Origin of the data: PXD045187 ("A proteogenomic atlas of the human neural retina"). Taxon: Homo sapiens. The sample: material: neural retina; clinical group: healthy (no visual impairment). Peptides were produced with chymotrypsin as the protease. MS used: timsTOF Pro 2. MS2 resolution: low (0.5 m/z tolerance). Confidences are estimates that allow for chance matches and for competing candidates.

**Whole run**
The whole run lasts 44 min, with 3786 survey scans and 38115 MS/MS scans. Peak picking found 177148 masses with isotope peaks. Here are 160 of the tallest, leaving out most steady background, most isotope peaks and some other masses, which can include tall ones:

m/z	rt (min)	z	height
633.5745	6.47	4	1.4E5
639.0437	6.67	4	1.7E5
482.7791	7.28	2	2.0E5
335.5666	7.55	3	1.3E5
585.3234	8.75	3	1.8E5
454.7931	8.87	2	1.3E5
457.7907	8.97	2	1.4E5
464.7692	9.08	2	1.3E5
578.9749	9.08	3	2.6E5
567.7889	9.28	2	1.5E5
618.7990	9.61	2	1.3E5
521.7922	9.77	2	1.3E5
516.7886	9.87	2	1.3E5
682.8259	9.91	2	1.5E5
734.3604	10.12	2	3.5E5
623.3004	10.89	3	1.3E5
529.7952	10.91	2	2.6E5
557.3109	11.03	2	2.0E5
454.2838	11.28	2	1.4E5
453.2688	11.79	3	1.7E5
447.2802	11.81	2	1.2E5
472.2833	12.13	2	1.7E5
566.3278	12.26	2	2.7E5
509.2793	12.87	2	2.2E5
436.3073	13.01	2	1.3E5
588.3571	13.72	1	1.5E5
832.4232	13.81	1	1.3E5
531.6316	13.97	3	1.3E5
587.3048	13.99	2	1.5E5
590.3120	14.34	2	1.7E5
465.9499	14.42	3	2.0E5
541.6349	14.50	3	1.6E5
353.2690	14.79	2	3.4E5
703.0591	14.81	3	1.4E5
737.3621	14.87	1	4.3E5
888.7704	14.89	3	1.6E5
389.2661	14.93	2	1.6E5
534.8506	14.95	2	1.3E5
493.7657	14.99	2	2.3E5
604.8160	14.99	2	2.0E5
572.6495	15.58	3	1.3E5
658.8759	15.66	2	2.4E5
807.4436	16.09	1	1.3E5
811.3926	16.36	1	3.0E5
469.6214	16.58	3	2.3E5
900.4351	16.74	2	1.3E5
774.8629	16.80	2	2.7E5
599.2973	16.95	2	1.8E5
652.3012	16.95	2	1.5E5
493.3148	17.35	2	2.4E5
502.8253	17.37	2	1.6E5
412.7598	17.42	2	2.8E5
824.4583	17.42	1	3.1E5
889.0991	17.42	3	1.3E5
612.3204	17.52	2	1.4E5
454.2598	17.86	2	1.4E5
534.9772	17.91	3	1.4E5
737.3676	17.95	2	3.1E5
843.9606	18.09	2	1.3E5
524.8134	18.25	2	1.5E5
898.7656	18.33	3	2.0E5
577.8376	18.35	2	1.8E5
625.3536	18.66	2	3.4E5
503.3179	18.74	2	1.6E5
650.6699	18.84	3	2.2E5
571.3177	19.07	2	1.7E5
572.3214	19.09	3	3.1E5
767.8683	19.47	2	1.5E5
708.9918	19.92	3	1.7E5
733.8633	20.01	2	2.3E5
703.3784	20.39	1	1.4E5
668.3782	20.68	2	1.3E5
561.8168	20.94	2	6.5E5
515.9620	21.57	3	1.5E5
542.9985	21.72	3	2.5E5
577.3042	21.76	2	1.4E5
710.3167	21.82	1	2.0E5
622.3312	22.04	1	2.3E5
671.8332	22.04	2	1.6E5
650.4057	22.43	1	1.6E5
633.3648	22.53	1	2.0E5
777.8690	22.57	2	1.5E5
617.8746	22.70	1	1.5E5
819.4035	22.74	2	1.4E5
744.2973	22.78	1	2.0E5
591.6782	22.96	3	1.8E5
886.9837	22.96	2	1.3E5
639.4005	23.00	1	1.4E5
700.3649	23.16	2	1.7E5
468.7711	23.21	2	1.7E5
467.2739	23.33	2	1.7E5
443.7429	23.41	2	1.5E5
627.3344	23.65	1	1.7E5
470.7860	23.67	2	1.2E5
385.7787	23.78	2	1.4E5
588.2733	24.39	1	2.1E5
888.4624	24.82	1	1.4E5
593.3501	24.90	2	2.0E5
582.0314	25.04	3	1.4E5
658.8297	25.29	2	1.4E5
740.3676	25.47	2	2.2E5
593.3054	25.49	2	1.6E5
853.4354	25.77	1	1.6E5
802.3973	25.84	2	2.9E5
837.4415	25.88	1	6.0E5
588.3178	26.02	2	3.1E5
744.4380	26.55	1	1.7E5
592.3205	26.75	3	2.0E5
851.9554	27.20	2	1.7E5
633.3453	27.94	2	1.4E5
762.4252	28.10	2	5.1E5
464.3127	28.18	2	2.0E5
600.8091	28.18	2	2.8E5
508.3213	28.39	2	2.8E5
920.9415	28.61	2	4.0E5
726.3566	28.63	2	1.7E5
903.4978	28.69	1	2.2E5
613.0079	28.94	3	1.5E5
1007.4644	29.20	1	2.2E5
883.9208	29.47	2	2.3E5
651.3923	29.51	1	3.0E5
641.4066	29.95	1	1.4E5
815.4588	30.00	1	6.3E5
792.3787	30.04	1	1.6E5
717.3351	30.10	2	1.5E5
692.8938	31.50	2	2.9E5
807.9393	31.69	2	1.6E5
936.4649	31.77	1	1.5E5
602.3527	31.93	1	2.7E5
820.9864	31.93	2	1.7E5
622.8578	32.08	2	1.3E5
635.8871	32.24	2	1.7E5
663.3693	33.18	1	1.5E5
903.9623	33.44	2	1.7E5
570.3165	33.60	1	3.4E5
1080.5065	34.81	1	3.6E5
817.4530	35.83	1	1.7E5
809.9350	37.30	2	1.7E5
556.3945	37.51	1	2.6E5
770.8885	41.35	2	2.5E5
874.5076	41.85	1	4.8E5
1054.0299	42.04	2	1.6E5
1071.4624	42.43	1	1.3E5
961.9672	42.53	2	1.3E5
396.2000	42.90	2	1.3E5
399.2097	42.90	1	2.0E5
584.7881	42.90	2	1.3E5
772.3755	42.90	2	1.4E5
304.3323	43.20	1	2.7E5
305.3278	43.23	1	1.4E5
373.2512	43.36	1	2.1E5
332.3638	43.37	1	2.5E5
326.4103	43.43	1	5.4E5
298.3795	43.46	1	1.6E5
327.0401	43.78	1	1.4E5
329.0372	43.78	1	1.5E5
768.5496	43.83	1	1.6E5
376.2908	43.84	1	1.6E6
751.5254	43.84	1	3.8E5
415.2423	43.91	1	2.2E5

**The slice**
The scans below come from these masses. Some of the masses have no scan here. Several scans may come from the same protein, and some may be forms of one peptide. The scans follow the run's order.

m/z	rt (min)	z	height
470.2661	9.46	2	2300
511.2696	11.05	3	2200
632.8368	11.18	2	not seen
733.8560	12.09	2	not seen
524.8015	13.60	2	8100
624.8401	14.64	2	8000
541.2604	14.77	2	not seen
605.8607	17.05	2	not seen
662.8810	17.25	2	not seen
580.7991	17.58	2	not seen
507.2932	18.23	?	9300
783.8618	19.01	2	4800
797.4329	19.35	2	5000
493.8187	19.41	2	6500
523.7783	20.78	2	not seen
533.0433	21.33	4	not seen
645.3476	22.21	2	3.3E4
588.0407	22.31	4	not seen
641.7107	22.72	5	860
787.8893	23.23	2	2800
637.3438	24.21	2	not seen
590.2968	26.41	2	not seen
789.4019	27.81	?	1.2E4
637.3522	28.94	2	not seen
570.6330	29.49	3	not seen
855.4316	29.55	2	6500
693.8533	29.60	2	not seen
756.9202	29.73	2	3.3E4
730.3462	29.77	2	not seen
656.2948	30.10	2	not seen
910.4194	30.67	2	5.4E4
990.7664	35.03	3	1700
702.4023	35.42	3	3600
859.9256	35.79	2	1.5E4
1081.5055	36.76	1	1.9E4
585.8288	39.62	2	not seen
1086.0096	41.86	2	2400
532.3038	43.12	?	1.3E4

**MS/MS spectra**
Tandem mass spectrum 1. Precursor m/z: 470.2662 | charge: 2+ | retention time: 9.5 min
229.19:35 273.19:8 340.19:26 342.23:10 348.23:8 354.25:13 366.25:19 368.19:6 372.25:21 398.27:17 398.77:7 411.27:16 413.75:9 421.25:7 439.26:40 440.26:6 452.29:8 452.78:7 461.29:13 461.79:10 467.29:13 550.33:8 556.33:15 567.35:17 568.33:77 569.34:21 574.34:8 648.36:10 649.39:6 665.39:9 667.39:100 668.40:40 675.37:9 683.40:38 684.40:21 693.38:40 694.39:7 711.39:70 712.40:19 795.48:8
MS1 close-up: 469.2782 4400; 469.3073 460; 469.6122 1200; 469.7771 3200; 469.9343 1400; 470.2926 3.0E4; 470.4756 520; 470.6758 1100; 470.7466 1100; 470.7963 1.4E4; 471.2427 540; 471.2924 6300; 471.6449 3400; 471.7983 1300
ID: GSKVTTHPL - confident
Marked peaks: 229.19 = y2, 273.19 = b3, 348.23 = y3-H2O, 354.25 = b4-H2O, 366.25 = y3, 372.25 = b4, 398.27 = y7++, 461.29 = precursor-H2O++, 467.29 = y4, 550.33 = y5-H2O, 556.33 = b6-H2O, 568.33 = y5, 569.34 = y5 iso1, 574.34 = b6, 667.39 = y6, 668.40 = y6 iso1, 693.38 = b7-H2O, 711.39 = b7, 712.40 = b7 iso1, 795.48 = y7

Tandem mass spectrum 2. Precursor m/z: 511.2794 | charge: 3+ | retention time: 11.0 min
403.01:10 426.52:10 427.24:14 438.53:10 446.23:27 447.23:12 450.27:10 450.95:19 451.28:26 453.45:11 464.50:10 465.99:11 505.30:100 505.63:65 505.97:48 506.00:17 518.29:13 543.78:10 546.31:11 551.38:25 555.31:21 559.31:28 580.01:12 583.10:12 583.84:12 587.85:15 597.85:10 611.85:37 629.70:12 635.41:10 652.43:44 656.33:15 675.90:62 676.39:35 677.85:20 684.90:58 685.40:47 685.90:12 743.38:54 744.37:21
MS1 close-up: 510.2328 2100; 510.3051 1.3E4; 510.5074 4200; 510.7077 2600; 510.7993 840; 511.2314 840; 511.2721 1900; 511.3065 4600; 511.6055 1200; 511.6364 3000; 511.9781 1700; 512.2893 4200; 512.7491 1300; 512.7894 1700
ID: SSRDLPSHTKIKY - confident
Marked peaks: 446.23 = b4, 505.30 = precursor-H2O+++, 543.78 = y9++, 551.38 = y4, 555.31 = b10++, 559.31 = b5, 611.85 = b11++, 635.41 = y5-NH3, 652.43 = y5, 656.33 = b6, 675.90 = b12++, 743.38 = b7, 744.37 = b7 iso1

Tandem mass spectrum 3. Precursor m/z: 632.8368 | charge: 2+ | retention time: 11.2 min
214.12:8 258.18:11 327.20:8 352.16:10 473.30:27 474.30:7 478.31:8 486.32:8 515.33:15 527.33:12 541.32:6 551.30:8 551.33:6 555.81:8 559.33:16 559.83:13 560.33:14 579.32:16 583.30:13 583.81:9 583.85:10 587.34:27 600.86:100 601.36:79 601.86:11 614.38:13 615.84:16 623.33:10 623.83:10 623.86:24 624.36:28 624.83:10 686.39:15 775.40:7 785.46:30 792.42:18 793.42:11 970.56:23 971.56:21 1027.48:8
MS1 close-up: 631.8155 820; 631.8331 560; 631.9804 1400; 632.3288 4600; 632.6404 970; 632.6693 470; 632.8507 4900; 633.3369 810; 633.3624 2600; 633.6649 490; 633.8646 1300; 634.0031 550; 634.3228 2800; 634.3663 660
ID: FM[Oxidation]GKVVNPTQK - confident
Marked peaks: 258.18 = y2-NH3, 352.16 = b3, 473.30 = y4, 474.30 = y4 iso1, 551.33 = a5, 559.33 = y10++, 579.32 = b5, 587.34 = y5, 623.86 = precursor-H2O++, 686.39 = y6, 775.40 = b7-NH3, 785.46 = y7, 792.42 = b7, 793.42 = b7 iso1, 970.56 = y9

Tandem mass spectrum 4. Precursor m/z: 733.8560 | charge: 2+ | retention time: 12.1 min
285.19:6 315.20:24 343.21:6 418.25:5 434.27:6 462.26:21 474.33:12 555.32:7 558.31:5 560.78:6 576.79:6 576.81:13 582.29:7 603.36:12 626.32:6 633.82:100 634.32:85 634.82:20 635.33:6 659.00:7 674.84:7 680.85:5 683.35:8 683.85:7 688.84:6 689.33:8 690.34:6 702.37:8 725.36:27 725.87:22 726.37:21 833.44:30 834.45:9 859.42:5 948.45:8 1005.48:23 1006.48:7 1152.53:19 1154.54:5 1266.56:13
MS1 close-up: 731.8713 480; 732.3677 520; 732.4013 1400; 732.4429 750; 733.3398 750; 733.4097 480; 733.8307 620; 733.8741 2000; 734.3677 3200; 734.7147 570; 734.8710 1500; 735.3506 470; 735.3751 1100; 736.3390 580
ID: TVNFGDTEEAKKQ - confident
Marked peaks: 315.20 = b3, 434.27 = a4, 462.26 = b4, 474.33 = y4, 576.81 = y10++, 603.36 = y5, 633.82 = y11++, 634.32 = b6, 683.35 = y12++, 833.44 = y7, 834.45 = y7 iso1, 948.45 = y8, 1005.48 = y9, 1006.48 = y9 iso1, 1152.53 = y10, 1266.56 = y11

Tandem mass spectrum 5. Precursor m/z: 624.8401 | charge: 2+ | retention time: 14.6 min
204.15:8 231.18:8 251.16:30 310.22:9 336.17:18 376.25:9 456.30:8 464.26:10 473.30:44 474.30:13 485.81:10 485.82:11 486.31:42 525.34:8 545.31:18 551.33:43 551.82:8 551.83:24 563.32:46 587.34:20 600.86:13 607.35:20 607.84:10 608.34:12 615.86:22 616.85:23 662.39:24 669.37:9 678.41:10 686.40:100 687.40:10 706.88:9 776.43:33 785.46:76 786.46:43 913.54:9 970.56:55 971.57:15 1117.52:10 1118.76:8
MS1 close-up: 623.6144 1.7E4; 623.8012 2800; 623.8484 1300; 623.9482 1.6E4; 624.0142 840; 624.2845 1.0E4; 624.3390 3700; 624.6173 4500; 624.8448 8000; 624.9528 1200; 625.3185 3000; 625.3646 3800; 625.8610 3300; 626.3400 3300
Compared with scan 3, the neutral mass is about 15.99 Da lighter. Shared peaks include that scan's y4, y5, y6, y7 and y9. Moved by the same mass, divided by the ion's charge: scan 3's b3 to 336.17, b5 to 563.32, b7 to 776.43, y10++ to 551.33.
ID: FMGKVVNPTQK - confident
Marked peaks: 251.16 = a2, 336.17 = b3, 376.25 = y3, 456.30 = y4-NH3, 464.26 = b4, 473.30 = y4, 474.30 = y4 iso1, 485.82 = y9++, 545.31 = b5-H2O, 551.33 = y10++, 563.32 = b5, 587.34 = y5, 615.86 = precursor-H2O++, 662.39 = b6, 669.37 = y6-NH3, 686.40 = y6, 687.40 = y6 iso1, 776.43 = b7, 785.46 = y7, 786.46 = y7 iso1, 913.54 = y8, 970.56 = y9, 971.57 = y9 iso1

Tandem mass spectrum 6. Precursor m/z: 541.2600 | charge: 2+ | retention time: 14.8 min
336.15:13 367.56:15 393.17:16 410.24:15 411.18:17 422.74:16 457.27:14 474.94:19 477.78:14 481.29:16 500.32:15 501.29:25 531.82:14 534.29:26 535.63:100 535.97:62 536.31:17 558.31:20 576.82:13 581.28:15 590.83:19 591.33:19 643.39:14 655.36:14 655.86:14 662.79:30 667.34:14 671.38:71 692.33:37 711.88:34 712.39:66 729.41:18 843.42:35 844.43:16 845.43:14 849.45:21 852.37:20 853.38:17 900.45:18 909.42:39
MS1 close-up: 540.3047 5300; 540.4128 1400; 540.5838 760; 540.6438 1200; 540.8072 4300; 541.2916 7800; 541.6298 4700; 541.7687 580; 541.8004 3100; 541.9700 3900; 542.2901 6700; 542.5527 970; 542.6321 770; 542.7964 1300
ID: TAKAEGLGDGY - confident
Marked peaks: 336.15 = y3-H2O or b7++, 393.17 = y4-H2O, 411.18 = y4, 501.29 = b5, 558.31 = b6, 581.28 = y6, 643.39 = a7, 671.38 = b7, 843.42 = b9, 844.43 = b9 iso1, 900.45 = b10, 909.42 = y9

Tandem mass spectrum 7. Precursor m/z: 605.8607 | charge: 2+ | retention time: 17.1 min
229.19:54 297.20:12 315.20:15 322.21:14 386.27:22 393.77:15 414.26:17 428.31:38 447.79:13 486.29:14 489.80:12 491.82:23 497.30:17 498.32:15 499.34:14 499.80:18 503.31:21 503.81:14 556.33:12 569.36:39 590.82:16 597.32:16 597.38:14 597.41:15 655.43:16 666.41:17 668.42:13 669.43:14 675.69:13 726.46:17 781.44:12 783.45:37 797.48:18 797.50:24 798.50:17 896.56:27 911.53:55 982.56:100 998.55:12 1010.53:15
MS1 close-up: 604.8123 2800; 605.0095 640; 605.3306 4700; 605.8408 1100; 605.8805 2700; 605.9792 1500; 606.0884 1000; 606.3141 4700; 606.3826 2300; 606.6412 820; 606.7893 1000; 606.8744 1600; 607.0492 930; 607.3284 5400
ID: GKEVAAQVKAPL - confident
Marked peaks: 229.19 = y2, 297.20 = b3-H2O, 315.20 = b3, 386.27 = a4, 414.26 = b4, 428.31 = y4, 491.82 = b10++, 556.33 = b6, 655.43 = y6, 666.41 = b7-H2O, 726.46 = y7, 783.45 = b8, 797.50 = y8, 896.56 = y9, 911.53 = b9, 982.56 = b10

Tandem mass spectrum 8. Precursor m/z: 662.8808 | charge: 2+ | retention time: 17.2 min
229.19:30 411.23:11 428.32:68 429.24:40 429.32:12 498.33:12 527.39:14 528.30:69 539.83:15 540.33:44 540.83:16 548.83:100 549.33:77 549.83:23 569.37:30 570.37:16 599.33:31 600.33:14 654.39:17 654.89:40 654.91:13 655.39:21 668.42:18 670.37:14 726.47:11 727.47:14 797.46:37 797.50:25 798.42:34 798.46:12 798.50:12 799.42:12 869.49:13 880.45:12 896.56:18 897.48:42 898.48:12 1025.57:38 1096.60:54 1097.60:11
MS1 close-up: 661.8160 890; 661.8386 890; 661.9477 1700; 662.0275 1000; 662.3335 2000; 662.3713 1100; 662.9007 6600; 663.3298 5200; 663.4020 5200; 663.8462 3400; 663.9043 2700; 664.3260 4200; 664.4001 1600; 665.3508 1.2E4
Against scan 7, this peptide measures about 114.04 Da heavier. Recurring here: that scan's y2, y4, y6, y7, y8 and y9. Shifted by that mass, divided by the ion's charge: scan 7's b4 to 528.30 (b5 here), b6 to 670.37 (b7 here), b8 to 897.48 (b9 here), b10 to 1096.60 (b11 here), b10++ to 548.83 (b11++ here).
ID: NGKEVAAQVKAPL - confident
Marked peaks: 229.19 = y2, 411.23 = b4-H2O or y4-NH3, 428.32 = y4, 527.39 = y5, 528.30 = b5, 548.83 = b11++, 599.33 = b6, 600.33 = b6 iso1, 655.39 = y6, 670.37 = b7, 726.47 = y7, 797.46 = y8, 798.46 = b8, 869.49 = a9, 880.45 = b9-NH3, 896.56 = y9, 897.48 = b9, 898.48 = b9 iso1, 1025.57 = y10, 1096.60 = b11, 1097.60 = b11 iso1

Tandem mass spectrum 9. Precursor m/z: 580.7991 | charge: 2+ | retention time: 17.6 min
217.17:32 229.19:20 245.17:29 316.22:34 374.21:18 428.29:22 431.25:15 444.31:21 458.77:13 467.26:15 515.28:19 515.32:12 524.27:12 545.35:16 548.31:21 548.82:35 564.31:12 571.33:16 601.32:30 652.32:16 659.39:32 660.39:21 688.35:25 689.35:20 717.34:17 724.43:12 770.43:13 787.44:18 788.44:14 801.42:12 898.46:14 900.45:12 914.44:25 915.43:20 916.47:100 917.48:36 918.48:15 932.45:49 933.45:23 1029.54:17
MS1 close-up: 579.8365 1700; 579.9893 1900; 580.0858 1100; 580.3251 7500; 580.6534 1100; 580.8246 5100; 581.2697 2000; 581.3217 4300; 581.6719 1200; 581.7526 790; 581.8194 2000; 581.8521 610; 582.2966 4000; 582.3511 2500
ID: MIEQNTKSPL - confident
Marked peaks: 217.17 = a2, 229.19 = y2, 245.17 = b2, 316.22 = y3, 374.21 = b3, 444.31 = y4, 458.77 = y8++, 515.28 = y9++ or b9++, 545.35 = y5, 659.39 = y6, 717.34 = b6, 770.43 = y7-NH3, 787.44 = y7, 898.46 = y8-H2O, 914.44 = b8-H2O, 916.47 = y8, 917.48 = y8 iso1, 932.45 = b8, 933.45 = b8 iso1, 1029.54 = y9 or b9

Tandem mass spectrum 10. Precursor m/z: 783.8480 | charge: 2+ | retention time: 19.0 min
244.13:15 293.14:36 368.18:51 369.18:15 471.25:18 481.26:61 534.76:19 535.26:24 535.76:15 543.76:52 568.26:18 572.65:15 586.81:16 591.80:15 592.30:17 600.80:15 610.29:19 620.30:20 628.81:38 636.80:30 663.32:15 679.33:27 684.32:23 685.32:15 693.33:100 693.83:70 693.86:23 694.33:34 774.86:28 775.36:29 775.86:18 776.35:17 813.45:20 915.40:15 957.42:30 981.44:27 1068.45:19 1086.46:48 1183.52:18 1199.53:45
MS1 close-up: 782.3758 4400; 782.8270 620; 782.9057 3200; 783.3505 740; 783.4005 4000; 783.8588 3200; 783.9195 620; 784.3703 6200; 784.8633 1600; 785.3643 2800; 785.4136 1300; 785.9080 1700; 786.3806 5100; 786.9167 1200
ID: ENLNDKDQELGEY - confident
Marked peaks: 244.13 = b2, 293.14 = y2-H2O, 368.18 = y3, 369.18 = y3 iso1, 471.25 = b4, 481.26 = y4, 543.76 = b9++, 568.26 = b5-H2O, 592.30 = y5-H2O, 610.29 = y5, 628.81 = b11++, 693.33 = b12++, 774.86 = precursor-H2O++, 957.42 = b8, 981.44 = y8, 1068.45 = b9-H2O, 1086.46 = b9, 1199.53 = b10

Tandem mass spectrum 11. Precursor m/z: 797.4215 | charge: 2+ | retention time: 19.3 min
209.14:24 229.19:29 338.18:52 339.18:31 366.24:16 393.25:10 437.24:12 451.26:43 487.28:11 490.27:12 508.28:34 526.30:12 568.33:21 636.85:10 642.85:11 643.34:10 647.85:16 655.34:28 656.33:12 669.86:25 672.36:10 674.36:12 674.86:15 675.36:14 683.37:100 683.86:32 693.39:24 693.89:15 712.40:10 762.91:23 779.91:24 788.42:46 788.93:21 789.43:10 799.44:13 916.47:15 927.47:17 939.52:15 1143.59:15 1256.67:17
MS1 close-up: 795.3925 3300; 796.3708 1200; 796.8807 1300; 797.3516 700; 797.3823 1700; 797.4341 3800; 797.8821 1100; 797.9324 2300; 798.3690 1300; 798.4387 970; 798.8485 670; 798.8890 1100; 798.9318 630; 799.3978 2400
Compared with scan 1, this peptide measures about 654.31 Da heavier. Recurring here: that scan's y2, y3 and y5. Shifted by that mass: that scan's b3 to 927.47 (b9 here).
ID: AHEIGFGSKVTTHPL - confident
Marked peaks: 209.14 = b2, 229.19 = y2, 338.18 = b3, 366.24 = y3, 451.26 = b4, 490.27 = b5-H2O, 508.28 = b5, 568.33 = y5, 655.34 = b6, 656.33 = b6 iso1, 683.37 = b13++, 693.39 = y13++, 712.40 = b7, 788.42 = precursor-H2O++, 799.44 = b8, 927.47 = b9, 939.52 = y9, 1143.59 = y11, 1256.67 = y12

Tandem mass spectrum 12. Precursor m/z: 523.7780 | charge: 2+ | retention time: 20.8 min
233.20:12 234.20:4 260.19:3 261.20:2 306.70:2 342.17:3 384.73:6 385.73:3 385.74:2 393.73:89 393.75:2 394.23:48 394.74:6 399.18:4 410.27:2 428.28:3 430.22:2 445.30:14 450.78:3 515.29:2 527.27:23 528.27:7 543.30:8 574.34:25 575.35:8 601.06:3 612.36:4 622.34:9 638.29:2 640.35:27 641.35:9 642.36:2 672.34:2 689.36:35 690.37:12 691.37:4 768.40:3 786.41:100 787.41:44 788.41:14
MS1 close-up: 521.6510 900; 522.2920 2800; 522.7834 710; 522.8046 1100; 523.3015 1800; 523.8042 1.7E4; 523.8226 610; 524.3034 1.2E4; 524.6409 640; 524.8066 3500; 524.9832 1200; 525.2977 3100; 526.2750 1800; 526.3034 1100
ID: FLPDEGKLQ - confident
Marked peaks: 233.20 = a2, 260.19 = y2, 261.20 = b2, 393.73 = y7++, 428.28 = y4-NH3, 445.30 = y4, 574.34 = y5, 575.35 = y5 iso1, 672.34 = y6-NH3, 689.36 = y6, 690.37 = y6 iso1, 768.40 = y7-H2O, 786.41 = y7

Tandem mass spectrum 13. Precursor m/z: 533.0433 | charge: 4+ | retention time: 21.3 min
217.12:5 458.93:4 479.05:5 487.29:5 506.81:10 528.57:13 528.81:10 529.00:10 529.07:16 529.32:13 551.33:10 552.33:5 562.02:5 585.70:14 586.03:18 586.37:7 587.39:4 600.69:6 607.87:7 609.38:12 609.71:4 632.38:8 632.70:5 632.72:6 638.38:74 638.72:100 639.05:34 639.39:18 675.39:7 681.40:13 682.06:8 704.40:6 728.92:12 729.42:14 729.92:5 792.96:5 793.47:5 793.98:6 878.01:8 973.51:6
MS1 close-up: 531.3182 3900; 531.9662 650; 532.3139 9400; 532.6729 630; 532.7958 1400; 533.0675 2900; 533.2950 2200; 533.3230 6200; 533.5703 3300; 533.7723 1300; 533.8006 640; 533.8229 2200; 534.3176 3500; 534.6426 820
ID: SESAAVKEILKEQENRKGL - confident
Marked peaks: 217.12 = b2, 487.29 = y8++, 528.57 = precursor-H2O++++, 551.33 = y9++, 586.03 = y15+++, 607.87 = y10++, 609.38 = y16+++, 638.72 = y17+++, 681.40 = y18+++, 728.92 = y12++, 792.96 = y13++, 878.01 = y15++, 973.51 = y8

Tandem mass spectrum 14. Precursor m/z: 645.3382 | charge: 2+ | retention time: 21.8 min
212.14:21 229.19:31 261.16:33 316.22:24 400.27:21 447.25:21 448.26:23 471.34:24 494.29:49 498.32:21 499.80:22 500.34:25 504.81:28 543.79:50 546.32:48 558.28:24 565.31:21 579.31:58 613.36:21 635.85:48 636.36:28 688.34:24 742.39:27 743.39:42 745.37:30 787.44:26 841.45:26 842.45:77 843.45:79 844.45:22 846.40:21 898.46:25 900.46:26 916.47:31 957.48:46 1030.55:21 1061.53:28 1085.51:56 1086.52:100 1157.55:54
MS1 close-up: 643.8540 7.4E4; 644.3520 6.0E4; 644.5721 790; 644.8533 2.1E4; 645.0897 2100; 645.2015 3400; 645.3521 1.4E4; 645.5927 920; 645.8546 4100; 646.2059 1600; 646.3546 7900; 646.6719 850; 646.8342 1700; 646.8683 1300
Compared with scan 9, the neutral mass is about 129.08 Da heavier. Recurring here: that scan's y2, y3, y7 and y8. Shifted by that mass: that scan's b6 to 846.40 (b7 here), b8 to 1061.53 (b9 here).
ID: LM[Oxidation]IEQNTKSPL - confident
Marked peaks: 212.14 = y2-NH3, 229.19 = y2, 261.16 = b2, 316.22 = y3, 613.36 = b5-H2O, 635.85 = precursor-H2O++, 745.37 = b6, 787.44 = y7, 846.40 = b7, 898.46 = y8-H2O, 916.47 = y8, 957.48 = b8-NH3, 1061.53 = b9

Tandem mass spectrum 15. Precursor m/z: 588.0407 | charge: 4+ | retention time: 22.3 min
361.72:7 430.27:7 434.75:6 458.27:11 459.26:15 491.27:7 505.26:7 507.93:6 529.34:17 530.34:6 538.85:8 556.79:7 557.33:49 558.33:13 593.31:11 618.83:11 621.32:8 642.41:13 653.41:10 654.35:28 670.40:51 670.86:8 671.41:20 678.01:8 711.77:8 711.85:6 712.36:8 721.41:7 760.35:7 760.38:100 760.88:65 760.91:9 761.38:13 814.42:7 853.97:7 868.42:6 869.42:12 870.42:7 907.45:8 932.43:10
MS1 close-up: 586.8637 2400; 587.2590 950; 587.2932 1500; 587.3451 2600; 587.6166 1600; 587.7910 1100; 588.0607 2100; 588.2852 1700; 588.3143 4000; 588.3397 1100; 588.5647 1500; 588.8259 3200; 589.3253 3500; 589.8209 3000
ID: SRDVVIC[Carbamidomethyl]PDASLEDAKKEGPY - confident
Marked peaks: 430.27 = a4, 458.27 = b4, 529.34 = a5, 557.33 = b5 or b10++, 593.31 = y5, 618.83 = y11++, 642.41 = a6, 653.41 = b6-NH3, 654.35 = y12++, 670.40 = b6, 711.77 = y13++, 721.41 = y6, 760.38 = y14++, 907.45 = y8

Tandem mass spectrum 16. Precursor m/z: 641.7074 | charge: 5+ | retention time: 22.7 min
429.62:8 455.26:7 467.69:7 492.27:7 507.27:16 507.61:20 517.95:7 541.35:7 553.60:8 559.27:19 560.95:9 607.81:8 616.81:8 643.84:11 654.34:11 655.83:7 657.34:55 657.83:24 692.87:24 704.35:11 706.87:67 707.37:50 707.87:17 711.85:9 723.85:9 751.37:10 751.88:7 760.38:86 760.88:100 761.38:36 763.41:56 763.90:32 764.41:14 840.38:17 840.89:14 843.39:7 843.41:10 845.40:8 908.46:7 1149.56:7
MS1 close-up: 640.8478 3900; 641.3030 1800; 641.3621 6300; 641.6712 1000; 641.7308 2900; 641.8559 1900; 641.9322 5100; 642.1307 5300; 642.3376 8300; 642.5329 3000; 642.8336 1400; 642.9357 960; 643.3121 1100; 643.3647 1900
Against scan 15, this peptide measures about 855.37 Da heavier. The peaks in common include that scan's y12++, y13++ and y14++.
ID: AGKDPVQC[Carbamidomethyl]SRDVVIC[Carbamidomethyl]PDASLEDAKKEGPY - probable
Marked peaks: 507.61 = y14+++, 560.95 = y15+++, 607.81 = b11++, 654.34 = y12++, 657.34 = b12++ or b18+++, 704.35 = y6-NH3, 706.87 = b13++, 711.85 = y13++, 723.85 = b20+++, 751.37 = y14-H2O++, 760.38 = y14++, 763.41 = b14++, 840.38 = y15++, 843.41 = b15++

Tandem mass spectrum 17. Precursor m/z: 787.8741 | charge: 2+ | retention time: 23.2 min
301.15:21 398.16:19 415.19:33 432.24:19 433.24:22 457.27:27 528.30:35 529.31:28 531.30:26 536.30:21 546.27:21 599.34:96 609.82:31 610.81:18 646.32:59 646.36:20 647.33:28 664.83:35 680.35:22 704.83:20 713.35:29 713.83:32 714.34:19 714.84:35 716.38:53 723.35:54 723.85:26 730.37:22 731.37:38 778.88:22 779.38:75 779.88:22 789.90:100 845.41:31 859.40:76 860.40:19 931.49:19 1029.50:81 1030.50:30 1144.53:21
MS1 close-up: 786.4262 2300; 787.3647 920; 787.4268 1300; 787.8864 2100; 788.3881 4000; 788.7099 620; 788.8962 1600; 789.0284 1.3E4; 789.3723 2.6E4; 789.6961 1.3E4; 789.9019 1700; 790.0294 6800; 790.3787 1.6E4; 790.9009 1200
ID: KEAQAAMEGLNGQDL - confident
Marked peaks: 301.15 = a3, 415.19 = y4-NH3, 432.24 = y4, 457.27 = b4, 528.30 = b5, 546.27 = y5, 599.34 = b6, 664.83 = b13++, 713.35 = b7-NH3, 716.38 = y7, 730.37 = b7, 778.88 = precursor-H2O++, 845.41 = y8, 859.40 = b8, 860.40 = b8 iso1, 1029.50 = b10, 1030.50 = b10 iso1

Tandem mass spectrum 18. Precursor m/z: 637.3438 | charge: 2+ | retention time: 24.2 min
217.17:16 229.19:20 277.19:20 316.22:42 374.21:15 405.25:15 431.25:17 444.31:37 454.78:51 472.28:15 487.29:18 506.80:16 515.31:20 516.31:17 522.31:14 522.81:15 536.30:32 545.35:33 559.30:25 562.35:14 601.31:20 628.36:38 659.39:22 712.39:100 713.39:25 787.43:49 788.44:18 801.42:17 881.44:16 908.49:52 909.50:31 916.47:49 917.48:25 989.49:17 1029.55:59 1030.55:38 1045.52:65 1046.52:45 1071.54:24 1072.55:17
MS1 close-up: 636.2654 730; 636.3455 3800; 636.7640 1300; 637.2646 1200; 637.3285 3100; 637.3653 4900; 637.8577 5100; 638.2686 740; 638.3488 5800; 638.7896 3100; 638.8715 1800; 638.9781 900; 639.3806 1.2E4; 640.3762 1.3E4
Relative to scan 14, this peptide measures about 15.99 Da lighter. The peaks in common include scan 14's y2, y3, y7 and y8. Moved by the same mass: scan 14's b9 to 1045.52.
ID: LMIEQNTKSPL - confident
Marked peaks: 217.17 = a2, 229.19 = y2, 316.22 = y3, 444.31 = y4, 487.29 = b4, 515.31 = y9++, 545.35 = y5, 628.36 = precursor-H2O++, 659.39 = y6, 712.39 = b6-NH3, 713.39 = b6-NH3 iso1, 787.43 = y7, 788.44 = y7 iso1, 916.47 = y8, 917.48 = y8 iso1, 1029.55 = y9, 1030.55 = y9 iso1, 1045.52 = b9, 1046.52 = b9 iso1

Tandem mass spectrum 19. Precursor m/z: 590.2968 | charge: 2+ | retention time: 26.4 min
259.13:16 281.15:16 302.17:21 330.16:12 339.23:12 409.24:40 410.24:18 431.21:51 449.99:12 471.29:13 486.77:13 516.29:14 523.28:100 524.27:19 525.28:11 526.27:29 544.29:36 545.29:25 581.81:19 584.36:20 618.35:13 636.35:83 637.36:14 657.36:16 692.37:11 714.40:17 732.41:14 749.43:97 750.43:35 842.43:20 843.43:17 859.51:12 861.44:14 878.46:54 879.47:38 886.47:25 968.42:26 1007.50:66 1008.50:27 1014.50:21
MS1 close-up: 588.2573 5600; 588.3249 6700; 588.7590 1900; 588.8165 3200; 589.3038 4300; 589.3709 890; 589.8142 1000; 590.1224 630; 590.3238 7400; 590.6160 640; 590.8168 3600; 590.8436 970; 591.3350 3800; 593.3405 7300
ID: TAEELLNKDF - confident
Marked peaks: 281.15 = y2, 302.17 = b3, 409.24 = y3, 431.21 = b4, 516.29 = a5, 523.28 = y4, 524.27 = y4 iso1, 526.27 = b5-H2O, 544.29 = b5, 618.35 = y5-H2O, 636.35 = y5, 637.36 = y5 iso1, 657.36 = b6, 732.41 = y6-NH3, 749.43 = y6, 750.43 = y6 iso1, 861.44 = y7-NH3, 878.46 = y7, 879.47 = y7 iso1, 1007.50 = y8, 1008.50 = y8 iso1, 1014.50 = b9

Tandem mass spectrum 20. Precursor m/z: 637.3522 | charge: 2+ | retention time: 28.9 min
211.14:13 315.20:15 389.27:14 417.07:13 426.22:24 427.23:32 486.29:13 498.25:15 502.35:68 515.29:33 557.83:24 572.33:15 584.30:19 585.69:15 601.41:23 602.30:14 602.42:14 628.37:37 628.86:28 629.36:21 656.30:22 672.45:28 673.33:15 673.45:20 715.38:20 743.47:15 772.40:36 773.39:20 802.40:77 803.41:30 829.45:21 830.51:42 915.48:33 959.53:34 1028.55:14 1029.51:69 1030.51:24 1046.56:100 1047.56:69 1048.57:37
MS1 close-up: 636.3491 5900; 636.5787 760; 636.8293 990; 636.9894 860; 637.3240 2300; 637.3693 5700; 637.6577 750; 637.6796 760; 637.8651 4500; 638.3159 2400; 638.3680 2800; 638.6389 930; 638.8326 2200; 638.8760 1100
ID: NLSESAAVKEIL - confident
Marked peaks: 211.14 = b2-NH3, 315.20 = b3, 426.22 = b4-H2O, 427.23 = b4-NH3, 502.35 = y4, 515.29 = b10++, 584.30 = b6-H2O, 601.41 = y5, 602.30 = b6, 628.37 = precursor-H2O++, 656.30 = b7-NH3, 672.45 = y6, 673.33 = b7, 743.47 = y7, 772.40 = b8, 773.39 = b8 iso1, 830.51 = y8, 959.53 = y9, 1028.55 = y10-H2O, 1029.51 = b10, 1030.51 = b10 iso1, 1046.56 = y10, 1047.56 = y10 iso1

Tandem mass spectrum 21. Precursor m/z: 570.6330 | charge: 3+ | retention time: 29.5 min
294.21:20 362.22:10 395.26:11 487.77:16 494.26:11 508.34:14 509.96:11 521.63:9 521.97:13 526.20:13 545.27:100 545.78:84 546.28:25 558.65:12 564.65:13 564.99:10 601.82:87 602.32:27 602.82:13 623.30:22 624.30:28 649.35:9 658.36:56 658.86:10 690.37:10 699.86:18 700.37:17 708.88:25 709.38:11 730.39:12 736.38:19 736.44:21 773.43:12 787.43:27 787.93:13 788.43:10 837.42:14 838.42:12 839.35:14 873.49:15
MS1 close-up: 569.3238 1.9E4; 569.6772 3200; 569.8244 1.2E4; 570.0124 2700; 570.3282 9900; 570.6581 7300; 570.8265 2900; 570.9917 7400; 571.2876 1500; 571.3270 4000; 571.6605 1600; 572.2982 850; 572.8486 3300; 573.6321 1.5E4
ID: HLENELTHDIITKF - confident
Marked peaks: 294.21 = y2, 362.22 = b3-H2O, 395.26 = y3, 487.77 = b8++ or y8++, 494.26 = b4, 508.34 = y4, 545.27 = b9++, 564.65 = precursor-H2O+++, 601.82 = b10++, 623.30 = b5, 649.35 = b11-H2O++, 658.36 = b11++, 708.88 = b12++, 730.39 = y12++, 736.44 = y6, 837.42 = b7, 873.49 = y7

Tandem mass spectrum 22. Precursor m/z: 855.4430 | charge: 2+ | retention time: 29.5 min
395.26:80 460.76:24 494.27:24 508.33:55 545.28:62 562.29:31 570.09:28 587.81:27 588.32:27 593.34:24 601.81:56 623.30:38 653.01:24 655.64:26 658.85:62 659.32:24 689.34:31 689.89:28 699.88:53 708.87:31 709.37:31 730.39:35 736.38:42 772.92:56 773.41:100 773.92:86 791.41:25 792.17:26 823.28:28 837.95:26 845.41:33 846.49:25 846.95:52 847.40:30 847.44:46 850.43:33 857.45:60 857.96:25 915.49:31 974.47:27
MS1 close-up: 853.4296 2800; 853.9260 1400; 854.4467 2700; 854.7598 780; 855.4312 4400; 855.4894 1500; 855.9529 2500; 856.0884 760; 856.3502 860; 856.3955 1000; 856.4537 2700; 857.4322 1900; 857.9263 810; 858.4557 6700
Same neutral mass as scan 21, at another charge and at about the same time. The peaks in common include scan 21's b4, b5, y3, y4 and y12++.
ID: HLENELTHDIITKF - confident
Marked peaks: 395.26 = y3, 494.27 = b4, 508.33 = y4, 623.30 = b5, 730.39 = y12++, 736.38 = b6 or y6, 974.47 = b8 or y8

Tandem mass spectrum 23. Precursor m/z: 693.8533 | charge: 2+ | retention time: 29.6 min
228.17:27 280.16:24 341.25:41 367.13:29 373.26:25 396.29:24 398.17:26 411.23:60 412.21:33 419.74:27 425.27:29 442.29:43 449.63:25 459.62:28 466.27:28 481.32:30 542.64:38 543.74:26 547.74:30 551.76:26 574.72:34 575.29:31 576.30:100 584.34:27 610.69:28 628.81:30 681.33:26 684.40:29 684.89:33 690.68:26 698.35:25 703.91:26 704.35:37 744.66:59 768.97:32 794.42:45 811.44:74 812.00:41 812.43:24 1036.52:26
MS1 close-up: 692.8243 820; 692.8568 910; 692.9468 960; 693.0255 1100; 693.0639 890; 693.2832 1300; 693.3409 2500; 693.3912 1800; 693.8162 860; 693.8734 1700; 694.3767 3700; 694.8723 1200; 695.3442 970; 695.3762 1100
ID: LNLTGPSQPQANF - confident
Marked peaks: 228.17 = b2, 280.16 = y2, 341.25 = b3, 425.27 = b4-NH3, 442.29 = b4, 481.32 = b5-H2O, 576.30 = y5, 684.89 = precursor-H2O++, 704.35 = y6, 794.42 = b8-NH3, 811.44 = b8, 1036.52 = b10

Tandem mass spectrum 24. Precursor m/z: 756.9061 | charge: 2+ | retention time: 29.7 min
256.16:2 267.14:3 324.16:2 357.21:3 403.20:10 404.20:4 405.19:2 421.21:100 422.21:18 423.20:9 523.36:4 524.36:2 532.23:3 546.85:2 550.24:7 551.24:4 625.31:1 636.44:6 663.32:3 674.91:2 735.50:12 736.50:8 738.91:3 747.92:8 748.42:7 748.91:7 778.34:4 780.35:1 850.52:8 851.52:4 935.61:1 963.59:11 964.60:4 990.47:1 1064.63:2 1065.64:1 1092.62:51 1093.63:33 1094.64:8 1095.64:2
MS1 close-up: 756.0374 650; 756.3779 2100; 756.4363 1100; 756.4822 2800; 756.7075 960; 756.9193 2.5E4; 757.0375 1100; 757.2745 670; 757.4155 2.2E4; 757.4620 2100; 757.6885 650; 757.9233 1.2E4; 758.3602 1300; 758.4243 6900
ID: VPRAVLVDLEPGTM[Oxidation] - probable
Marked peaks: 267.14 = y2, 324.16 = y3, 403.20 = y4-H2O, 421.21 = y4, 422.21 = y4 iso1, 523.36 = b5, 532.23 = y5-H2O, 550.24 = y5, 636.44 = b6, 663.32 = y6, 735.50 = b7, 736.50 = b7 iso1, 747.92 = precursor-H2O++, 778.34 = y7, 850.52 = b8, 851.52 = b8 iso1, 963.59 = b9, 964.60 = b9 iso1, 1092.62 = b10, 1093.63 = b10 iso1

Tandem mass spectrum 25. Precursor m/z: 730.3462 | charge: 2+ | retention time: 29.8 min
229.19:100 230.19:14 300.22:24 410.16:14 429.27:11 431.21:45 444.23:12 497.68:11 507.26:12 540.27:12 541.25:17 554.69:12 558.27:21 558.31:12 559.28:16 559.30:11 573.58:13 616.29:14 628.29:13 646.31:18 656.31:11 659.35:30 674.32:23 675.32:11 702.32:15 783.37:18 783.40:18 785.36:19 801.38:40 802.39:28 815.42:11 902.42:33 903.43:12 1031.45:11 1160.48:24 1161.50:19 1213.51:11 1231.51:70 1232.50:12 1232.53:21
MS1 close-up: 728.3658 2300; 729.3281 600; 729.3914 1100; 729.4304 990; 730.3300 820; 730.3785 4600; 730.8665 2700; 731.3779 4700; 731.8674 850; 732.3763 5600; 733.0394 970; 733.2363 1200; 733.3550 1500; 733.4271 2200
ID: SNGADLSGVTEEAPL - confident
Marked peaks: 229.19 = y2, 300.22 = y3, 429.27 = y4, 540.27 = b6-H2O or y5-H2O, 541.25 = b6-NH3, 558.27 = b6 or y5, 628.29 = b7-NH3, 659.35 = y6, 674.32 = a8, 702.32 = b8, 783.37 = b9-H2O, 801.38 = b9, 815.42 = y8, 902.42 = y9, 903.43 = y9 iso1, 1031.45 = b11, 1160.48 = b12, 1161.50 = b12 iso1, 1213.51 = b13-H2O, 1231.51 = b13, 1232.50 = b13 iso1

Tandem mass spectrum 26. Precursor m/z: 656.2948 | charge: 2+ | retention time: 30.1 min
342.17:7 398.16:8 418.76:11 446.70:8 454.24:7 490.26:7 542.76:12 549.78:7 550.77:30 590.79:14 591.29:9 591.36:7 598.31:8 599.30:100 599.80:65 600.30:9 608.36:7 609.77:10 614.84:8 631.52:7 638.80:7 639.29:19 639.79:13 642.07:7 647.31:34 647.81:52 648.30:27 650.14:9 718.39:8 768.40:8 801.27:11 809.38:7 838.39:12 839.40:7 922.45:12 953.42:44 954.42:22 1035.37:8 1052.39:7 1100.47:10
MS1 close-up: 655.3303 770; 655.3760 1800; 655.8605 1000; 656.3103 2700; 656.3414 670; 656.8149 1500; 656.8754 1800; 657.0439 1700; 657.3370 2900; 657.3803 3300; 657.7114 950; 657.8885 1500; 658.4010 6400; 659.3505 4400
ID: NPFDDDNFSKL - confident
Marked peaks: 342.17 = b3-NH3, 550.77 = y9++, 591.36 = y5-NH3, 599.30 = y10++, 608.36 = y5, 647.31 = precursor-H2O++, 801.27 = b7-NH3, 838.39 = y7, 839.40 = y7 iso1, 953.42 = y8, 954.42 = y8 iso1, 1035.37 = b9-NH3, 1052.39 = b9, 1100.47 = y9

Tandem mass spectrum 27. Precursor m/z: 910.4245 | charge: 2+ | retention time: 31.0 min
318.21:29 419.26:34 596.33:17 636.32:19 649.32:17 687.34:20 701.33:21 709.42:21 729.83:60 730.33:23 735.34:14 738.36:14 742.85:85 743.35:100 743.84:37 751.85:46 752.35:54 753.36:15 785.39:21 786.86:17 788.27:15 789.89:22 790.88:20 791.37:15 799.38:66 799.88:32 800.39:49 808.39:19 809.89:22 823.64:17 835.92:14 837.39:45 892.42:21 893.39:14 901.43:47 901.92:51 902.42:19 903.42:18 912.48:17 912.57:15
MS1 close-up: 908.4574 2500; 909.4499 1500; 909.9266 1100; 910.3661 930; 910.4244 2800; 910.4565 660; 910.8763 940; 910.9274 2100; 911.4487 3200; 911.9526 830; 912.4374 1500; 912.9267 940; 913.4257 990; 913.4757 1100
ID: QNPKQIC[Carbamidomethyl]SC[Carbamidomethyl]DGLTIW - probable
Marked peaks: 318.21 = y2, 419.26 = y3, 596.33 = b5, 709.42 = b6, 751.85 = b13++, 901.43 = precursor-H2O++

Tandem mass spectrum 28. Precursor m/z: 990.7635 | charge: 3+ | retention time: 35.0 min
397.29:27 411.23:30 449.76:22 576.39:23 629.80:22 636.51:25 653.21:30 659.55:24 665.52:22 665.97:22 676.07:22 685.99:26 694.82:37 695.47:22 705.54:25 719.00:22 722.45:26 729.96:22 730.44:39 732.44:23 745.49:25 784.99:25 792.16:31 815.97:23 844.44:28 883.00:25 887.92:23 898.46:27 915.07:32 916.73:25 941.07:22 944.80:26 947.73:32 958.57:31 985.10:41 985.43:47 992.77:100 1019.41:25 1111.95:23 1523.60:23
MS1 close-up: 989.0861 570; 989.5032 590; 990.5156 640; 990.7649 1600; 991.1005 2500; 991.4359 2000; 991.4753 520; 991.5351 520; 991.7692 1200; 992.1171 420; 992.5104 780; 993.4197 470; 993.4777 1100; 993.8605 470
ID: [Acetyl]-ADVLDLHEAGGEDFAMDEDGDESIHKL - possible
Marked peaks: 397.29 = y3, 449.76 = y8++, 694.82 = y12++, 722.45 = y20+++, 730.44 = y13++, 792.16 = b15++, 844.44 = y23+++, 898.46 = y8, 915.07 = b17++ or y25+++, 985.10 = precursor-H2O+++

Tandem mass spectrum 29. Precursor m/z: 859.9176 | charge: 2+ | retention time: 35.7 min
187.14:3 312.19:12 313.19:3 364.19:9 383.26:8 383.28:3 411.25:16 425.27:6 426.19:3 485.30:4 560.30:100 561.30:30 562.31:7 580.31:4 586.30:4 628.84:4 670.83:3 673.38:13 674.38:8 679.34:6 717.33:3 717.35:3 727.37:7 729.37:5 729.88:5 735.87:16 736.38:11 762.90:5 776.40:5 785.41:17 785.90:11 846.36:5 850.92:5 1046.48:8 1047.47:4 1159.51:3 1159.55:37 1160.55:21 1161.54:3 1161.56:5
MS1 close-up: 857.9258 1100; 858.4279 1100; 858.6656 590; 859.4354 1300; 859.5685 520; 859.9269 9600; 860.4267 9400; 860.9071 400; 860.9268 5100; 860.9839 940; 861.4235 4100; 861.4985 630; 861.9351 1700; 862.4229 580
ID: AKGAEEMETVIPVDVM - confident
Marked peaks: 364.19 = y3, 560.30 = y5, 561.30 = y5 iso1, 580.31 = b11++, 586.30 = b6, 628.84 = b12++, 673.38 = y6, 717.33 = b7, 735.87 = b14++, 785.41 = b15++, 846.36 = b8, 850.92 = precursor-H2O++, 1046.48 = b10, 1047.47 = b10 iso1, 1159.55 = b11, 1160.55 = b11 iso1

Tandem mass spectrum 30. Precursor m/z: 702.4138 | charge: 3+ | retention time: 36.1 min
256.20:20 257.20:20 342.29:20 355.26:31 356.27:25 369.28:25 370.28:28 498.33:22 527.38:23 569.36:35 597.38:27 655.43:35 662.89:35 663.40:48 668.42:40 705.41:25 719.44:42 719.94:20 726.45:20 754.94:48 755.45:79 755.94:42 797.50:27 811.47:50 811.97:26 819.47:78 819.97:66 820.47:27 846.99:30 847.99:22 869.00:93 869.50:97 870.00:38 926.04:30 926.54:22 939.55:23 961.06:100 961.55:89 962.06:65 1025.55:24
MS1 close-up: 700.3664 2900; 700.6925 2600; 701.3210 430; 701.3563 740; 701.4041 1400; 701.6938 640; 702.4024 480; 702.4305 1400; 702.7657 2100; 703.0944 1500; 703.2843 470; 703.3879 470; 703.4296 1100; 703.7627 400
Against scan 8, the neutral mass is about 780.47 Da heavier. Shared peaks include that scan's y5, y6, y7, y8 and y10. Moved by the same mass, divided by the ion's charge: that scan's b11++ to 939.55 (b19++ here).
ID: ALAIVEALNGKEVAAQVKAPL - confident
Marked peaks: 256.20 = b3, 369.28 = b4, 527.38 = y5, 597.38 = b6, 655.43 = y6, 662.89 = y13++, 668.42 = b7, 719.44 = y14++, 726.45 = y7, 754.94 = y15++, 797.50 = y8, 819.47 = y16++, 869.00 = y17++, 926.04 = y18++, 939.55 = b19++, 961.06 = y19++, 1025.55 = y10

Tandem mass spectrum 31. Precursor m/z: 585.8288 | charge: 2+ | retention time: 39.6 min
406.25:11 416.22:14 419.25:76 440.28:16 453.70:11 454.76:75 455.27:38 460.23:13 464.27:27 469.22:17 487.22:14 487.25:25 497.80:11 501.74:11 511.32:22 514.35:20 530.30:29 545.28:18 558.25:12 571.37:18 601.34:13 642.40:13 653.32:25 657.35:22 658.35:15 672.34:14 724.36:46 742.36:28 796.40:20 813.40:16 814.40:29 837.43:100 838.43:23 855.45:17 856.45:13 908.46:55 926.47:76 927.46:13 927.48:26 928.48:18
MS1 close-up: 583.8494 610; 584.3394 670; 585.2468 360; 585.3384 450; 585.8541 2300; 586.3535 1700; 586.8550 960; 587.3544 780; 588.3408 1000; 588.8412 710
ID: IAAIC[Carbamidomethyl]AGPTALL - probable
Marked peaks: 511.32 = b5-H2O, 514.35 = y5, 571.37 = y6, 642.40 = y7, 657.35 = b7, 837.43 = b9-H2O, 838.43 = b9-H2O iso1, 855.45 = b9, 908.46 = b10-H2O, 926.47 = b10, 927.46 = b10 iso1

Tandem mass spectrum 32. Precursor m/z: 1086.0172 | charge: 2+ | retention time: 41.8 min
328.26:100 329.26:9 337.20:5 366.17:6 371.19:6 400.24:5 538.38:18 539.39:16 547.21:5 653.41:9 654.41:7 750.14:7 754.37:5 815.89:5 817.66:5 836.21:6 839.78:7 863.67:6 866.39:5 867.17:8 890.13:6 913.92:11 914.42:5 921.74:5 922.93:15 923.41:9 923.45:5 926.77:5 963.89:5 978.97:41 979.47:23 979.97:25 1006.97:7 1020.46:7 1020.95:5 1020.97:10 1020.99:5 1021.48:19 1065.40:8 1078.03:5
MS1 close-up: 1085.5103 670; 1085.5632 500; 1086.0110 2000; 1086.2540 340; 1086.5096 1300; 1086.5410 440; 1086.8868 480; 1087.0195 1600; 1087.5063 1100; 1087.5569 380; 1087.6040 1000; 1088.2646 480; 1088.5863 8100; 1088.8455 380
ID: DVPEGSDKVAEDEFDPIPVL - probable
Marked peaks: 328.26 = y3, 538.38 = y5, 653.41 = y6, 978.97 = y18++

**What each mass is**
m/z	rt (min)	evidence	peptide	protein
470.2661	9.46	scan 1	GSKVTTHPL	PARK7
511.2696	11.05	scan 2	SSRDLPSHTKIKY	CWC15
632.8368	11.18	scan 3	FM[Oxidation]GKVVNPTQK	SERPINA1
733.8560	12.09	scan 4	TVNFGDTEEAKKQ	SERPINA1
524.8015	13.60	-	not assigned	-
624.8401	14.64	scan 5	FMGKVVNPTQK	SERPINA1
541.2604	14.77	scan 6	TAKAEGLGDGY	HINT2
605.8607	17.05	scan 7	GKEVAAQVKAPL	PARK7
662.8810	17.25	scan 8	NGKEVAAQVKAPL	PARK7
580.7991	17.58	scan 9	MIEQNTKSPL	SERPINA1
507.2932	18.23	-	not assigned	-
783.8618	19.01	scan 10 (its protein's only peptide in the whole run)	ENLNDKDQELGEY	SCG2 (rests on one peptide)
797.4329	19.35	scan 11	AHEIGFGSKVTTHPL	PARK7
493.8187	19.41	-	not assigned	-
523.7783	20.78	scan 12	FLPDEGKLQ	SERPINA1
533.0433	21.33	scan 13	SESAAVKEILKEQENRKGL	PARK7
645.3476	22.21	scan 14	LM[Oxidation]IEQNTKSPL	SERPINA1
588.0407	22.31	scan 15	SRDVVIC[Carbamidomethyl]PDASLEDAKKEGPY	PARK7
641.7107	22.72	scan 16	AGKDPVQC[Carbamidomethyl]SRDVVIC[Carbamidomethyl]PDASLEDAKKEGPY	PARK7
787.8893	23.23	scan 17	KEAQAAMEGLNGQDL	RBM8A
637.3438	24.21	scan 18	LMIEQNTKSPL	SERPINA1
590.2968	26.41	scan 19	TAEELLNKDF	AAK1
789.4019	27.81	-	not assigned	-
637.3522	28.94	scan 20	NLSESAAVKEIL	PARK7
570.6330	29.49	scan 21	HLENELTHDIITKF	SERPINA1
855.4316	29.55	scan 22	HLENELTHDIITKF	SERPINA1
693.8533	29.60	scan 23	LNLTGPSQPQANF	CWC15
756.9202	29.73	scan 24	VPRAVLVDLEPGTM[Oxidation]	TUBB4B (or a close relative)
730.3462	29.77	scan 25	SNGADLSGVTEEAPL	SERPINA1
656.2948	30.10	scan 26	NPFDDDNFSKL	AAK1
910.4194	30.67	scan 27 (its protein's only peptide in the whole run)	QNPKQIC[Carbamidomethyl]SC[Carbamidomethyl]DGLTIW	CCS (rests on one peptide)
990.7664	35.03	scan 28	[Acetyl]-ADVLDLHEAGGEDFAMDEDGDESIHKL (uncertain)	RBM8A, if the peptide is right
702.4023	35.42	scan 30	ALAIVEALNGKEVAAQVKAPL	PARK7
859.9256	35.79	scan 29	AKGAEEMETVIPVDVM	PARK7
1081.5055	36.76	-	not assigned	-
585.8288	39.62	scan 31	IAAIC[Carbamidomethyl]AGPTALL	PARK7
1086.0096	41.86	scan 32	DVPEGSDKVAEDEFDPIPVL	AAK1
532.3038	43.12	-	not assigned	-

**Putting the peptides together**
- Scans 1, 7, 8, 11, 13, 15, 16, 20, 29, 30 and 31: 11 peptides of Parkinson disease protein 7 (PARK7, Q99497). These scans cover residues 11-26, 39-67, 81-128 and 165-185 of its 189 residues.
- Scans 2 and 23: 2 peptides of Spliceosome-associated protein CWC15 homolog (CWC15, Q9P013). These scans cover residues 31-43 and 170-182 of its 229 residues.
- Scans 3, 4, 5, 9, 12, 14, 18, 21, 22 and 25: 7 peptides of Alpha-1-antitrypsin (SERPINA1, P01009). These scans cover residues 168-180, 277-299, 337-351 and 397-418 of its 418 residues.
- Scans 19, 26 and 32: 3 peptides of AP2-associated protein kinase 1 (AAK1, Q2M2I8). These scans cover residues 696-716 and 905-924 of its 961 residues.